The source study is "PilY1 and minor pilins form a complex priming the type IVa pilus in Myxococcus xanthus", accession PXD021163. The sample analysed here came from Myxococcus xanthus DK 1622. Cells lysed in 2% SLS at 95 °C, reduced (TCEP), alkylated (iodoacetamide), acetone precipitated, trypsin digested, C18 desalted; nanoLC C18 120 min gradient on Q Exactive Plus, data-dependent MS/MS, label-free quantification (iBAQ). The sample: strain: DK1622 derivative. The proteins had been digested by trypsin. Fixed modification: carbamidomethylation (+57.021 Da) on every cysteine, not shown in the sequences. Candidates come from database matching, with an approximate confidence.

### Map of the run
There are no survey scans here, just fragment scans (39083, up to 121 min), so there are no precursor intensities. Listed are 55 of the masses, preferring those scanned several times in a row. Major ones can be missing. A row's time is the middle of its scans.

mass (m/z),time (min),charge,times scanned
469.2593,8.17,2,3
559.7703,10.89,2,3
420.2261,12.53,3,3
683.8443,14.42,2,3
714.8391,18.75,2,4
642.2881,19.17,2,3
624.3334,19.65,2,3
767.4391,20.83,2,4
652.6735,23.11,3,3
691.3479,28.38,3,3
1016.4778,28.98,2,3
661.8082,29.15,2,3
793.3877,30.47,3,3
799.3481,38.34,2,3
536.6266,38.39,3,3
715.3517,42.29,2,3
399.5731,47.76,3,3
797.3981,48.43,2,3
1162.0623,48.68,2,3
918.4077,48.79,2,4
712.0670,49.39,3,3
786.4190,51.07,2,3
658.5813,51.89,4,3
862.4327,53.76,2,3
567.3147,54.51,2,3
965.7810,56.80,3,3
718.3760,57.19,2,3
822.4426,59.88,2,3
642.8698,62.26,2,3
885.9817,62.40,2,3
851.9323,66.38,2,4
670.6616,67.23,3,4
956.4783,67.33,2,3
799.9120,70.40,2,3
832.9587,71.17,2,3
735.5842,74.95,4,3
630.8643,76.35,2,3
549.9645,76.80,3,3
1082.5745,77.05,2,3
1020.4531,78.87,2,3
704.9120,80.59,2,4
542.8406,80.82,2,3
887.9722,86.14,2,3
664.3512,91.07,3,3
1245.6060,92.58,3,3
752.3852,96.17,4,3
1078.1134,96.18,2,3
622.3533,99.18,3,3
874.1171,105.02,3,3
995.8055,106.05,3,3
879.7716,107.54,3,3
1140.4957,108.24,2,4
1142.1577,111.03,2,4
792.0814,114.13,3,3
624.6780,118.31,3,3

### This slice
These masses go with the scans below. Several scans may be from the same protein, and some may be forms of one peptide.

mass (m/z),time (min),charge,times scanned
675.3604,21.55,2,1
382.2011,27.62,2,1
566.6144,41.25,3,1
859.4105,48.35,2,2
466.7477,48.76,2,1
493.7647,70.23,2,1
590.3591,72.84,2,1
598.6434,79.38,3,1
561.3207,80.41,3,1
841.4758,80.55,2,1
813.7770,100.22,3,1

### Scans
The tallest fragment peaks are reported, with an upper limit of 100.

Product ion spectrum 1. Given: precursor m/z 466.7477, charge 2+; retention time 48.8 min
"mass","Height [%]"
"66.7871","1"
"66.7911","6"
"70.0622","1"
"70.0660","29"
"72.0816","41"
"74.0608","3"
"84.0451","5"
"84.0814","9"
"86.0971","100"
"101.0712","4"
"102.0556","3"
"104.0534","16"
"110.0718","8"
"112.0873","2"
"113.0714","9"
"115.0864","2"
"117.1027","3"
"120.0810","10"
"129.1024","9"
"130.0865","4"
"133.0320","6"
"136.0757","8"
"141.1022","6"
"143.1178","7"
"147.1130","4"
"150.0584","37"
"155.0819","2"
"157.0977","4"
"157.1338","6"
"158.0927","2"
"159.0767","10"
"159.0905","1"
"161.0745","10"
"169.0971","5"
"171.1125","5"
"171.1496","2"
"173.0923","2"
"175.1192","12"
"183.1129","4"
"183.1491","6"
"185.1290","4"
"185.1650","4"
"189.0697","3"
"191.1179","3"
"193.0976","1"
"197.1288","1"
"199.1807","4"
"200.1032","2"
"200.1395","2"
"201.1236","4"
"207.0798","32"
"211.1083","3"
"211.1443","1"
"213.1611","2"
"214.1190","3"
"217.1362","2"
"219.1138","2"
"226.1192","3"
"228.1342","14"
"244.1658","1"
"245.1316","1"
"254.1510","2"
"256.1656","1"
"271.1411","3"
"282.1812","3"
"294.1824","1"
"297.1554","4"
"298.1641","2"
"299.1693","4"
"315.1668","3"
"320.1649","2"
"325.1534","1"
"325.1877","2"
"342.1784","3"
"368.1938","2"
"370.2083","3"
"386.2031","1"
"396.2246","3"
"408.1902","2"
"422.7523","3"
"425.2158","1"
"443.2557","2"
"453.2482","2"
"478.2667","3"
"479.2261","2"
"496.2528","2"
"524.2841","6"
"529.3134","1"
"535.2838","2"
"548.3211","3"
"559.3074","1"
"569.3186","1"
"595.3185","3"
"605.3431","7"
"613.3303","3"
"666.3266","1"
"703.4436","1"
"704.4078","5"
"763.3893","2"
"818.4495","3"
Assignments:
y1	150.0584
y2	207.0798
y3	320.1649
b2	228.1342
b3	299.1693
b4	370.2083
b7	613.3303
y2-H2O	189.0697
b2-NH3	211.1083
b6-H2O	524.2841
b7-H2O	595.3185
a2	200.1395
internal-LG-CO	143.1178
internal-AT-H2O	155.0819
internal-AL-CO	157.1338
internal-LG	171.1125
internal-AT	173.0923
internal-AL	185.1290
internal-QA	200.1032
internal-AAA	214.1190
internal-QAA	271.1411
internal-AAAT	315.1668
internal-QAAA	342.1784
imm(V)	72.0816
imm(T)	74.0608
imm(Q-NH3)	84.0451
imm(L/I)	86.0971
imm(Q)	101.0712
imm(M)	104.0534
Sequence: VQAAATALGM (very strong, 99%)

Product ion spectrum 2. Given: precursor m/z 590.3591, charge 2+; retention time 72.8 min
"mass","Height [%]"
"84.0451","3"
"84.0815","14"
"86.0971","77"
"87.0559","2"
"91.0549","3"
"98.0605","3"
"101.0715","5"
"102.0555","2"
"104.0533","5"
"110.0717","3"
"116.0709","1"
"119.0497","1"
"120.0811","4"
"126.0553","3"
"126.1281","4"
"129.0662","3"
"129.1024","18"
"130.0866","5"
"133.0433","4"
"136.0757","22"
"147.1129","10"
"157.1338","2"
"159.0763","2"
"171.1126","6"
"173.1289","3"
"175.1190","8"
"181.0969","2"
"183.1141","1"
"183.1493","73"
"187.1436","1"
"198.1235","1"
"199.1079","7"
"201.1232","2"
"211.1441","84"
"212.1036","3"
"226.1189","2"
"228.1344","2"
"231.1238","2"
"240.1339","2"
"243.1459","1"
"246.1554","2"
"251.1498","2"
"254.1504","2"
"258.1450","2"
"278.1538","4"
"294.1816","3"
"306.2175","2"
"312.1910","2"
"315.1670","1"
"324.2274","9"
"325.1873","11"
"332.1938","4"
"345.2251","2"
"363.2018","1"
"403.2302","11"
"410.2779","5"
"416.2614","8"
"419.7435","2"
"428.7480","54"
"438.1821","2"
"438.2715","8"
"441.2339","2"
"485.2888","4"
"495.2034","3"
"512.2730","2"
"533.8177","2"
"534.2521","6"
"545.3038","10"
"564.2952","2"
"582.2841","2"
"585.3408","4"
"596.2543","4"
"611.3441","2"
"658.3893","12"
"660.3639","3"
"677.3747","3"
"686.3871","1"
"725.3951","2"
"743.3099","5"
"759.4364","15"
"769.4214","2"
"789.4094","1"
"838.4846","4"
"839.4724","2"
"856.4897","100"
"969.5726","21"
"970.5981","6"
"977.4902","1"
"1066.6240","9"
Assignments:
y1	175.1190
y2	246.1554
y3	345.2251
y4	416.2614
y5	545.3038
y6	658.3893
y7	759.4364
y8	856.4897
y8++	428.7480
y9	969.5726
y9++	485.2888
y10	1066.6240
y10++	533.8177
b2	211.1441
b3	324.2274
y8-H2O	838.4846
y8-H2O++	419.7435
b3-H2O	306.2175
a2	183.1493
internal-AV	171.1126
internal-PT-H2O	181.0969
internal-PT	199.1079
internal-LPT-H2O	294.1816
internal-LPT	312.1910
internal-PTLE	441.2339
internal-PTLEA	512.2730
internal-PTLEAV	611.3441
imm(E-H2O)	84.0451
imm(L/I)	86.0971
imm(E)	102.0555
Sequence: IPLPTLEAVAR (very strong, 99%)

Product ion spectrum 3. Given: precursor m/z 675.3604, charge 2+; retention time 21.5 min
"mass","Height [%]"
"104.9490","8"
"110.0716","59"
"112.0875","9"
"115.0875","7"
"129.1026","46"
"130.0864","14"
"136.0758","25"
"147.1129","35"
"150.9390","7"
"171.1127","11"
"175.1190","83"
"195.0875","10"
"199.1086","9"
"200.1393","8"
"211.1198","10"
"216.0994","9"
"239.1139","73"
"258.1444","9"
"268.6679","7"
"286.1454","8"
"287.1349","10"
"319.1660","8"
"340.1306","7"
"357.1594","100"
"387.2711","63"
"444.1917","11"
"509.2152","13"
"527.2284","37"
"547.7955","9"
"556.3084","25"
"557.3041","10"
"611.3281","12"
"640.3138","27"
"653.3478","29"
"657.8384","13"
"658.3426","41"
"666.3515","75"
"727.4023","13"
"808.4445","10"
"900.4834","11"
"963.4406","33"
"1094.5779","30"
Assignments:
y1	175.1190
y3	387.2711
y7	727.4023
y10++	556.3084
b2	239.1139
b9	963.4406
y10-NH3	1094.5779
y10-NH3++	547.7955
a2	211.1198
p-H2O++	666.3515
internal-TP-CO	171.1127
internal-TP	199.1086
imm(H)	110.0716
imm(R-NH3)	112.0875
Sequence: HTPMRPGADVLR (strong, 90%)

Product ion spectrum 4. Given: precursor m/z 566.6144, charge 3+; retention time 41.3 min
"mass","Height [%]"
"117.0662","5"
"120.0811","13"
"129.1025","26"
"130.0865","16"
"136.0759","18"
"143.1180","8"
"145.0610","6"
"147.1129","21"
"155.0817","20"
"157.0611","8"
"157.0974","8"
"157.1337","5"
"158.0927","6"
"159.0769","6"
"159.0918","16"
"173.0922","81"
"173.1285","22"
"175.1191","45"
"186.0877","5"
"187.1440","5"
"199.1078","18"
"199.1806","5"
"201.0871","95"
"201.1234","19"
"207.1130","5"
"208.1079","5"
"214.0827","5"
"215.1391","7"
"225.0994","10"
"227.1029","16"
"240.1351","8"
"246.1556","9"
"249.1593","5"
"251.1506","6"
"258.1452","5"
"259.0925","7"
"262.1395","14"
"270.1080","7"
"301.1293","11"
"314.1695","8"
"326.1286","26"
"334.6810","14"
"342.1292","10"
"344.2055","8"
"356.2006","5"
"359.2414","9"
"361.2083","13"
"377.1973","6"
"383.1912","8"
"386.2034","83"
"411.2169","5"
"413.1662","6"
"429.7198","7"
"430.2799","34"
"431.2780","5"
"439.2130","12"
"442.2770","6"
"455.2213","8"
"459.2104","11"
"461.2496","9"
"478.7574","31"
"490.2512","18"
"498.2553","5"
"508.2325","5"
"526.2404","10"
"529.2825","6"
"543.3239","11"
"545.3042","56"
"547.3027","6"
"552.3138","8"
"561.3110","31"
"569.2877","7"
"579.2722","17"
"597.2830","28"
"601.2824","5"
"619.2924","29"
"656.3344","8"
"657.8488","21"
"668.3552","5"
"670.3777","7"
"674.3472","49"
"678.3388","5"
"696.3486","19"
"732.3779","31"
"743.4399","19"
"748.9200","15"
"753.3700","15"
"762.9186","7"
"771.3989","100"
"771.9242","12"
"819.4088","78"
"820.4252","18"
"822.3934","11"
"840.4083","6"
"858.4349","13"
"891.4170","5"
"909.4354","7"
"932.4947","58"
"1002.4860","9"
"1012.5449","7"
Assignments:
y1	175.1191
y2	246.1556
y3	359.2414
y4	430.2799
y5	545.3042
y6	674.3472
y7	771.3989
y7++	386.2034
y8	858.4349
y8++	429.7198
y10	1002.4860
b3	326.1286
b4	439.2130
b5	526.2404
b6	597.2830
b7	696.3486
b8	753.3700
b9	840.4083
y1-NH3	158.0927
y6-H2O	656.3344
y7-H2O++	377.1973
b5-H2O	508.2325
b6-H2O	579.2722
b7-H2O	678.3388
b9-H2O	822.3934
b10-H2O	909.4354
b10-H2O++	455.2213
a4	411.2169
a6	569.2877
a7	668.3552
internal-SAV-H2O	240.1351
internal-SAV	258.1452
internal-PED	342.1292
internal-PEDA	413.1662
Sequence: MGHLSAVGSSPEDALAR (very strong, 99%)
Probably mixed in: AELSIEEVDK (2+), giving y1 147.1129, b2 201.0871, y2 262.1395, b3 314.1695, y3 361.2083, y4 490.2512, y5 619.2924, y6 732.3779, y7 819.4088, y8 932.4947

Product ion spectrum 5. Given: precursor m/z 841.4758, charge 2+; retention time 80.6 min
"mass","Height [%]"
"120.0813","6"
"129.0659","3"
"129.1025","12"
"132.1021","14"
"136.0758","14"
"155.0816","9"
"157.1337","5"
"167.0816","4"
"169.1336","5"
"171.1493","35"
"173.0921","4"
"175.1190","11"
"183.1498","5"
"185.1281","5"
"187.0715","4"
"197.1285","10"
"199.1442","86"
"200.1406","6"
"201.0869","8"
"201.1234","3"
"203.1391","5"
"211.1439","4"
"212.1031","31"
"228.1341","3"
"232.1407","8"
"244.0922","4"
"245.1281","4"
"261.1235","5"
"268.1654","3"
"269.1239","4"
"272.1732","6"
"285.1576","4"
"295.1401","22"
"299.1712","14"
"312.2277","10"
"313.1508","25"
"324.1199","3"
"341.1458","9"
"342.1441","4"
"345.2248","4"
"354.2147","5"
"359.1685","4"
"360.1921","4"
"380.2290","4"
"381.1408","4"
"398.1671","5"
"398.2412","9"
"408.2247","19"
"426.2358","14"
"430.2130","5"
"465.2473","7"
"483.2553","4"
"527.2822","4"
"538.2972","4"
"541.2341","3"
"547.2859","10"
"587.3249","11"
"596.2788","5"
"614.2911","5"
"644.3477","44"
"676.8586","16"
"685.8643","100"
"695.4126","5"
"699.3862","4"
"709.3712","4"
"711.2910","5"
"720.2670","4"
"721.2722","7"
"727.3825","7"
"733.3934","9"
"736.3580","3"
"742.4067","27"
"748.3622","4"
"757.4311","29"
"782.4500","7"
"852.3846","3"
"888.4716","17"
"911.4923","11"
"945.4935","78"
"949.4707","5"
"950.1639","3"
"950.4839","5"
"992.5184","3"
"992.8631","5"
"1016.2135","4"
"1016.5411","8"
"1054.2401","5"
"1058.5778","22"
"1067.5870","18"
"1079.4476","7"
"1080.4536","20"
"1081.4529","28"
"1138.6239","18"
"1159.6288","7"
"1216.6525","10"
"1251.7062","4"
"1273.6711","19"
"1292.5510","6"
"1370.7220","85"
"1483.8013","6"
Assignments:
y1	175.1190
y2	232.1407
y3	345.2248
y6	587.3249
y7	644.3477
y8	757.4311
y9	888.4716
y10	945.4935
y11	1058.5778
y12	1159.6288
y13	1216.6525
y14	1273.6711
y15	1370.7220
y15++	685.8643
y16	1483.8013
y16++	742.4067
b2	199.1442
b3	312.2277
y15-H2O++	676.8586
a2	171.1493
internal-PG	155.0816
internal-LP-CO	183.1498
internal-LP	211.1439
internal-PGG	212.1031
internal-LGG	228.1341
internal-LPG	268.1654
internal-LGGG	285.1576
internal-GQL	299.1712
internal-PGGT	313.1508
internal-PGGTI	426.2358
internal-PGGTIG	483.2553
Sequence: VVLPGGTIGMLGGGQLGR (very strong, 99%)

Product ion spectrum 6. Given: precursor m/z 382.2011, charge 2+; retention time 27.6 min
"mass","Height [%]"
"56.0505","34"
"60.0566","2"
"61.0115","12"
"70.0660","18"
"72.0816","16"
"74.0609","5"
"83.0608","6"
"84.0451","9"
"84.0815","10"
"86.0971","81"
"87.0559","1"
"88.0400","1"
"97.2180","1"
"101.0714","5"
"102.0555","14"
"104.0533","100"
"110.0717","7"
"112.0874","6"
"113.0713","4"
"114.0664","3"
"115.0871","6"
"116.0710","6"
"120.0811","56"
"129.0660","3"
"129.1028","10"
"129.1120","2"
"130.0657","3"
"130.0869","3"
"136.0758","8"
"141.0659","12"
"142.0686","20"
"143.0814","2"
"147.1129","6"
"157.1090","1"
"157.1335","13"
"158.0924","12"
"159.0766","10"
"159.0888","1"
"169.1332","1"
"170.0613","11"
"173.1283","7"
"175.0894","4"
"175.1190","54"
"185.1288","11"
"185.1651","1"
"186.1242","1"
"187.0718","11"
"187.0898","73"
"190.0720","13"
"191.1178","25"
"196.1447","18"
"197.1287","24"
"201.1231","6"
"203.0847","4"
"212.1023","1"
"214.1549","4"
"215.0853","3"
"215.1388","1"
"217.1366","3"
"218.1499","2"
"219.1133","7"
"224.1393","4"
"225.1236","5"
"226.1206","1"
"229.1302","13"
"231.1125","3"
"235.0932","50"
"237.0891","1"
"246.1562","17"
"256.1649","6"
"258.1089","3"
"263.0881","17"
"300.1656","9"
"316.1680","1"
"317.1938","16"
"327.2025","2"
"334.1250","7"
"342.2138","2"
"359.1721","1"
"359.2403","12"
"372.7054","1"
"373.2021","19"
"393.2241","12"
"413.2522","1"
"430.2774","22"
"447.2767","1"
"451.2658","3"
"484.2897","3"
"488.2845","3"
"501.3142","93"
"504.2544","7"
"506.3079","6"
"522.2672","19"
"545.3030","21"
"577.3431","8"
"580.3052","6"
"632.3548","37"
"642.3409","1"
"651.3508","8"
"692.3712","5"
Assignments:
y1	175.1190
y2	246.1562
y3	317.1938
y4	430.2774
y5	501.3142
y6	632.3548
b2	263.0881
b3	334.1250
y1-H2O	157.1090
y1-NH3	158.0924
y2-NH3	229.1302
y3-NH3	300.1656
y4-NH3	413.2522
y5-NH3	484.2897
a2	235.0932
internal-AA-CO	115.0871
internal-AA	143.0814
internal-AL-CO	157.1335
internal-MA-CO	175.0894
internal-AL	185.1288
internal-MA	203.0847
internal-ALA	256.1649
internal-MAL	316.1680
internal-ALAA	327.2025
imm(L/I)	86.0971
imm(M)	104.0533
imm(R-NH3)	112.0874
imm(R)	129.1120
Sequence: MMALAAR (very strong, 99%)
Probably mixed in: ADAFLAR (2+), giving b2 187.0718, b3 258.1089, y3 359.2403, y4 506.3079, y5 577.3431, y6 692.3712

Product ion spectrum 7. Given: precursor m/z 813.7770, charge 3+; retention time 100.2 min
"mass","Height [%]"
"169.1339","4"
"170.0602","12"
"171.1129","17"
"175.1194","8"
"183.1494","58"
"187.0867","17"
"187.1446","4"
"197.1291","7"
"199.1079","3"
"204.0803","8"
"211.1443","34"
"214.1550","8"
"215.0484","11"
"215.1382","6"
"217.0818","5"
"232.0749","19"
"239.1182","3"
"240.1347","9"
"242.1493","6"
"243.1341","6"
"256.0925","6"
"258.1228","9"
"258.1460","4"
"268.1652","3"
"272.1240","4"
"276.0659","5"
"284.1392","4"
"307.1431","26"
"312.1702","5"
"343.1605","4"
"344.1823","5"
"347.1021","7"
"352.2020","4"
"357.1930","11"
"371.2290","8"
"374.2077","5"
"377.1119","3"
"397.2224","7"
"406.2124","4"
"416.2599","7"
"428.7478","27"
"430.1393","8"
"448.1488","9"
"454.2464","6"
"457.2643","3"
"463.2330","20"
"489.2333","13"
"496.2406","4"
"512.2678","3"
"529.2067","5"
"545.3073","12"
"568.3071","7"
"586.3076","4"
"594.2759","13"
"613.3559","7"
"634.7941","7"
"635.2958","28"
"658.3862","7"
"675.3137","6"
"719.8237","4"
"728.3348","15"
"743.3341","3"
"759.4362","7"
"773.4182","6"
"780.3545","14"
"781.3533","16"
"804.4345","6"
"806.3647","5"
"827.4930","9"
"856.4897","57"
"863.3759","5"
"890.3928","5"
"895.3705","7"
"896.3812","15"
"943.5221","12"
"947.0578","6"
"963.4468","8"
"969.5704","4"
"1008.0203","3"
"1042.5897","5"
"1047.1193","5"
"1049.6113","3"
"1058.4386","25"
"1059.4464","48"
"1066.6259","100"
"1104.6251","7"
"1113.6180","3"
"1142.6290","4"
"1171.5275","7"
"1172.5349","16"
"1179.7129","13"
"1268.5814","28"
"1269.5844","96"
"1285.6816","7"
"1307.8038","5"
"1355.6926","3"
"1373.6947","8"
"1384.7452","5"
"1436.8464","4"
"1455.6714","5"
Relative to scan 2, the neutral mass is about 1259.61 Da heavier. Recurring here: that scan's y4, y5, y6, y7, y8, y8++, y9 and y10.
Assignments:
y1	175.1194
y4	416.2599
y5	545.3073
y6	658.3862
y7	759.4362
y8	856.4897
y8++	428.7478
y9	969.5704
y10	1066.6259
y11	1179.7129
y12	1307.8038
y13	1436.8464
y17++	947.0578
y19++	1047.1193
y20++	1104.6251
b2	232.0749
b3	347.1021
b4	448.1488
b8	890.3928
b12	1373.6947
b4-H2O	430.1393
b5-H2O	529.2067
b7-H2O	743.3341
b12-H2O	1355.6926
a2	204.0803
internal-AVA	242.1493
internal-TLE	344.1823
internal-IEK	371.2290
internal-CDT	377.1119
internal-TLEI	457.2643
internal-PTLEA	512.2678
Sequence: ACDTVTLEIEKIPLPTLEAVAR (very strong, 99%)
Probably mixed in: VAWPIYDWMGVCK (2+), giving b2 171.1129, y2 307.1431, b3 357.1930, y3 406.2124, b4 454.2464, y4 463.2330, y5 594.2759, y6 780.3545, y8 1058.4386, y9 1171.5275, y10 1268.5814

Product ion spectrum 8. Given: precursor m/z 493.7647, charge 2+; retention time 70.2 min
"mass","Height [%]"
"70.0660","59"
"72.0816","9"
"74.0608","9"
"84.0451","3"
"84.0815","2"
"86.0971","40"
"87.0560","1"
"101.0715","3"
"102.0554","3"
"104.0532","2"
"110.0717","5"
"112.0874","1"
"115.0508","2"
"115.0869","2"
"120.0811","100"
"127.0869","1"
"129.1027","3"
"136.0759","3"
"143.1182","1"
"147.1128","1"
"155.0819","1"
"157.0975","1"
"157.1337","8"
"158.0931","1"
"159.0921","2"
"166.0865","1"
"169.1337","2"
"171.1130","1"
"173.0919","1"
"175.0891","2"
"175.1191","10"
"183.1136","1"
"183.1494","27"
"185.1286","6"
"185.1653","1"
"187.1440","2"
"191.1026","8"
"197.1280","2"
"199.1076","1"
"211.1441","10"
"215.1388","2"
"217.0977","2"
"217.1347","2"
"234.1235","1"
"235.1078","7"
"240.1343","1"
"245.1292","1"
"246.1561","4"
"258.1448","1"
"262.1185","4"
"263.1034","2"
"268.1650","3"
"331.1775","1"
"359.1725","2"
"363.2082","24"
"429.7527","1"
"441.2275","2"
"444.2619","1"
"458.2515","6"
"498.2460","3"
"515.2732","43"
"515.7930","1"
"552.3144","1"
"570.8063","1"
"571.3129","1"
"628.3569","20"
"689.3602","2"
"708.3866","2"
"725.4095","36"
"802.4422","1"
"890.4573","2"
Assignments:
y1	175.1191
y3	458.2515
y4	515.2732
y5	628.3569
y6	725.4095
y6++	363.2082
b2	115.0508
b3	262.1185
b4	359.1725
y1-NH3	158.0931
y3-NH3	441.2275
y4-NH3	498.2460
y6-NH3	708.3866
a2	87.0560
a3	234.1235
a4	331.1775
internal-GP-CO	127.0869
internal-LG-CO	143.1182
internal-GP	155.0819
internal-LG	171.1130
internal-PL-CO	183.1494
internal-PL	211.1441
internal-FP-CO	217.1347
internal-FP	245.1292
internal-PLG	268.1650
imm(P)	70.0660
imm(L/I)	86.0971
imm(R-NH3)	112.0874
imm(F)	120.0811
imm(W)	159.0921
Sequence: GGFPLGPWR (very strong, 99%)

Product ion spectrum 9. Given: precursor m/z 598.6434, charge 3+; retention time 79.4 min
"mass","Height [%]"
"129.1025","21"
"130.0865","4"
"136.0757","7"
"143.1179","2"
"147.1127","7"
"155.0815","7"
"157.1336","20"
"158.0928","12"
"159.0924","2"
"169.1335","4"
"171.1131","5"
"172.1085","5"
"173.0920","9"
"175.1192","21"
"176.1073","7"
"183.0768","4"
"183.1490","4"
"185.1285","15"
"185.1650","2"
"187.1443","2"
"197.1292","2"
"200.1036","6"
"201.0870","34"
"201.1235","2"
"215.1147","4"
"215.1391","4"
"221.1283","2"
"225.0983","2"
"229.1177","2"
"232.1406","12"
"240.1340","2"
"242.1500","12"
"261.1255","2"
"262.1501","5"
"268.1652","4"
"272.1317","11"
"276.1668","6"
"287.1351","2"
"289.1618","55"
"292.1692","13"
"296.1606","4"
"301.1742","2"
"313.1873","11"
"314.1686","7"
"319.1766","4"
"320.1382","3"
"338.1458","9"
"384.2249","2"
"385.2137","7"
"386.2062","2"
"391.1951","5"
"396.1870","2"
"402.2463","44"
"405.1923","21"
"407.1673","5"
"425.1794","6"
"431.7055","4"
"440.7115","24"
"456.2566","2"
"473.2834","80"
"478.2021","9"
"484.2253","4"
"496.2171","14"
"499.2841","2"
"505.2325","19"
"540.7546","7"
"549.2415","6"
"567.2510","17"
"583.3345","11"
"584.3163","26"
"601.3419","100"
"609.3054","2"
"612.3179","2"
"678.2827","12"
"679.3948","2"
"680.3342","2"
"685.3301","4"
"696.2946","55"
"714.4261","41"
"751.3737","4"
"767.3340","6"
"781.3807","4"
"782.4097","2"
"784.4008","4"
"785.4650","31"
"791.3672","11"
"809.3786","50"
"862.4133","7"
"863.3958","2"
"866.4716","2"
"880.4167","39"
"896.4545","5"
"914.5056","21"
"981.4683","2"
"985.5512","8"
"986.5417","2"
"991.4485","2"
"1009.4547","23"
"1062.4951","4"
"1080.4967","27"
Assignments:
y1	175.1192
y2	232.1406
y3	289.1618
y4	402.2463
y5	473.2834
y6	601.3419
y6++	301.1742
y7	714.4261
y8	785.4650
y9	914.5056
y10	985.5512
b2	201.0870
b3	338.1458
b4	425.1794
b5	496.2171
b6	567.2510
b7	696.2946
b8	809.3786
b8++	405.1923
b9	880.4167
b9++	440.7115
b10	1009.4547
b10++	505.2325
b11	1080.4967
b11++	540.7546
y1-NH3	158.0928
y2-NH3	215.1147
y5-NH3	456.2566
y6-NH3	584.3163
b2-H2O	183.0768
b3-H2O	320.1382
b4-H2O	407.1673
b5-H2O	478.2021
b6-H2O	549.2415
b7-H2O	678.2827
b8-H2O	791.3672
b8-H2O++	396.1870
b9-H2O	862.4133
b9-H2O++	431.7055
b10-H2O	991.4485
b11-H2O	1062.4951
a2	173.0920
a8	781.3807
a10	981.4683
internal-LG-CO	143.1179
internal-LA-CO	157.1336
internal-LG	171.1131
internal-QA-CO	172.1085
internal-LA	185.1285
internal-QA	200.1036
internal-HS	225.0983
internal-IQ	242.1500
internal-AEL-H2O	296.1606
internal-AIQ	313.1873
internal-AEL	314.1686
internal-AIQA	384.2249
Sequence: EAHSAAELAEAIQALGGR (very strong, 99%)

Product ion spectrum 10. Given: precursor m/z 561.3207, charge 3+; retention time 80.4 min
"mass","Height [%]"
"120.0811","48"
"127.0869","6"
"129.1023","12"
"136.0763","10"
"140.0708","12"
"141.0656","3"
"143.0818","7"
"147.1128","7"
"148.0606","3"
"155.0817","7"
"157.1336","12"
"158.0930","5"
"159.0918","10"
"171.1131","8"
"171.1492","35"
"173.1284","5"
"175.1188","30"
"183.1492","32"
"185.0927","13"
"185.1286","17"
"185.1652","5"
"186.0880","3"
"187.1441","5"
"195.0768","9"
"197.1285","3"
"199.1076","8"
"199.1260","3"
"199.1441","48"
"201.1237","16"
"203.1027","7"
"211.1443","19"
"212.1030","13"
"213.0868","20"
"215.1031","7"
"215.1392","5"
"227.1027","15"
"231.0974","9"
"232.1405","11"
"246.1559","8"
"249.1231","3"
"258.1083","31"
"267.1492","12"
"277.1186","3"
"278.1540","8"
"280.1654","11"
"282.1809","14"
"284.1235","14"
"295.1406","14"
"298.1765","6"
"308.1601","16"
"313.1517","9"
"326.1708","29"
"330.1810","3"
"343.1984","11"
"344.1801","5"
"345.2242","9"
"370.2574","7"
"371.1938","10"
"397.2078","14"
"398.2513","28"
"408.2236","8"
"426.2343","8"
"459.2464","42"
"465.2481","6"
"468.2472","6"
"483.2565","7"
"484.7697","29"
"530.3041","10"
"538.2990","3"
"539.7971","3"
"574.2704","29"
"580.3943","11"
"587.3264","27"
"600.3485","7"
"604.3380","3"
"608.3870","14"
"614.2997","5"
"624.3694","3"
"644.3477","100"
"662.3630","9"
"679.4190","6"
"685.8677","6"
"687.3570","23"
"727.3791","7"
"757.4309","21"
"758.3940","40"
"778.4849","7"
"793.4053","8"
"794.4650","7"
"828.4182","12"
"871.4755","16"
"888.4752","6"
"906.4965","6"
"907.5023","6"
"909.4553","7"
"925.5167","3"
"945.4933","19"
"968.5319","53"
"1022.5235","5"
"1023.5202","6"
Same neutral mass as scan 5, in a different charge state and at about the same time. Shared peaks include scan 5's y2, y3, y6, y7, y8, y9, y10 and y15++.
Assignments:
y1	175.1188
y2	232.1405
y3	345.2242
y5	530.3041
y6	587.3264
y7	644.3477
y8	757.4309
y9	888.4752
y10	945.4933
y15++	685.8677
b2	199.1441
b7	624.3694
b10	925.5167
y1-NH3	158.0930
b10-H2O	907.5023
a2	171.1492
internal-PGG	212.1030
internal-PGGT	313.1517
internal-PGGTI	426.2343
internal-PGGTIG	483.2565
Sequence: VVLPGGTIGMLGGGQLGR (very strong, 99%)
Probably mixed in: ETLAADIPLAIDHFR (3+), giving b2 231.0974, b3 344.1801, y3 459.2464, y4 574.2704, y5 687.3570, y6 758.3940, y7 871.4755, y8 968.5319

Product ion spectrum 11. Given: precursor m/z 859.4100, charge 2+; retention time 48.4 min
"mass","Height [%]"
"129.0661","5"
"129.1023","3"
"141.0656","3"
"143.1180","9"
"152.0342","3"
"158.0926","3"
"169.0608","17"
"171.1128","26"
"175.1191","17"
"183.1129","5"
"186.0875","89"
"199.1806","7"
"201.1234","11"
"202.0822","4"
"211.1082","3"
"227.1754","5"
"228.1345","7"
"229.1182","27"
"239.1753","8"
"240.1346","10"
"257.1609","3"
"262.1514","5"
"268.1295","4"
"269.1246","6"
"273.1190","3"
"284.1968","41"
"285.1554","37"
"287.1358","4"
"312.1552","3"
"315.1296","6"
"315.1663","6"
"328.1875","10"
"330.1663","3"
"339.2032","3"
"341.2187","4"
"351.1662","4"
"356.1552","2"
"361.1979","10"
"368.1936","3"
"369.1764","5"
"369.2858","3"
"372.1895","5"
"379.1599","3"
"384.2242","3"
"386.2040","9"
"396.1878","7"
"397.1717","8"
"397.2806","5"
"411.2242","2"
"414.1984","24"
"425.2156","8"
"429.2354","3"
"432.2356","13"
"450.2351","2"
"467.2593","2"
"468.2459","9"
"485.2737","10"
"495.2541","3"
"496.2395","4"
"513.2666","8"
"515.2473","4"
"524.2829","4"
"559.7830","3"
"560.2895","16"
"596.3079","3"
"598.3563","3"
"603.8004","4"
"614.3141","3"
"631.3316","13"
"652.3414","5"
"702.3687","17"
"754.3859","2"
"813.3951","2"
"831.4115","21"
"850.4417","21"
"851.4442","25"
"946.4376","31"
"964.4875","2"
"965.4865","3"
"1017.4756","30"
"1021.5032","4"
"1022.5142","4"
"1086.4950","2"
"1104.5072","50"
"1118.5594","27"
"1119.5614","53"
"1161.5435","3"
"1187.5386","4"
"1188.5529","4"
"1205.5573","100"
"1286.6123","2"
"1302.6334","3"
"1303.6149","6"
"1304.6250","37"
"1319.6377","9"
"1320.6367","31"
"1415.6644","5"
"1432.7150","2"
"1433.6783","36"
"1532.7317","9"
Assignments:
y1	175.1191
y2	361.1979
y3	432.2356
y4	560.2895
y5	631.3316
y6	702.3687
y7	831.4115
y8	946.4376
y9	1017.4756
y10	1104.5072
y11	1205.5573
y12	1304.6250
y13	1433.6783
y14	1532.7317
b2	186.0875
b3	285.1554
b4	414.1984
b5	513.2666
b6	614.3141
y7-H2O	813.3951
y10-H2O	1086.4950
y11-H2O	1187.5386
y12-H2O	1286.6123
y13-H2O	1415.6644
b2-NH3	169.0608
b3-NH3	268.1295
b4-H2O	396.1878
b4-NH3	397.1717
b5-H2O	495.2541
b5-NH3	496.2395
b6-H2O	596.3079
a2	158.0926
a3	257.1609
a4	386.2040
a5	485.2737
internal-VT-H2O	183.1129
internal-VT	201.1234
internal-VE-H2O	211.1082
internal-QV	228.1345
internal-VE	229.1182
internal-EVT-H2O	312.1552
internal-VEV	328.1875
internal-EVT	330.1663
internal-VEVT	429.2354
Sequence: GQVEVTSADEAAQAWR (very strong, 99%)
Probably mixed in: AVIINSPGNPTGAVYSR (2+), giving b2 171.1128, y2 262.1514, b3 284.1968, b4 397.2806, y3 425.2156, y4 524.2829, b6 598.3563, y6 652.3414, y8 850.4417, y9 964.4875, y10 1021.5032, y11 1118.5594, y13 1319.6377, y14 1432.7150

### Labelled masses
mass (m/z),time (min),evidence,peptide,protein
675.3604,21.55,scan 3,HTPMRPGADVLR,purK
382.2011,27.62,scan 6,MMALAAR,purK
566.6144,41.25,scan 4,MGHLSAVGSSPEDALAR,purK
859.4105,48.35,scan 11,GQVEVTSADEAAQAWR,purK
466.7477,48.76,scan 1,VQAAATALGM,purK
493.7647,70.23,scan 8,GGFPLGPWR,purK
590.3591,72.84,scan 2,IPLPTLEAVAR,purK
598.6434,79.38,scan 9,EAHSAAELAEAIQALGGR,purK
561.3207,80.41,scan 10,VVLPGGTIGMLGGGQLGR,purK
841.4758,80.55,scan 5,VVLPGGTIGMLGGGQLGR,purK
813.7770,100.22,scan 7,ACDTVTLEIEKIPLPTLEAVAR,purK

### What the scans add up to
- Scans 1, 2, 3, 4, 5, 6, 7, 8, 9, 10 and 11: 10 peptides of N5-carboxyaminoimidazole ribonucleotide synthase (purK, Q1D9C0). These scans cover residues 5-29, 70-103, 118-144, 158-173 and 354-380 of its 380 residues.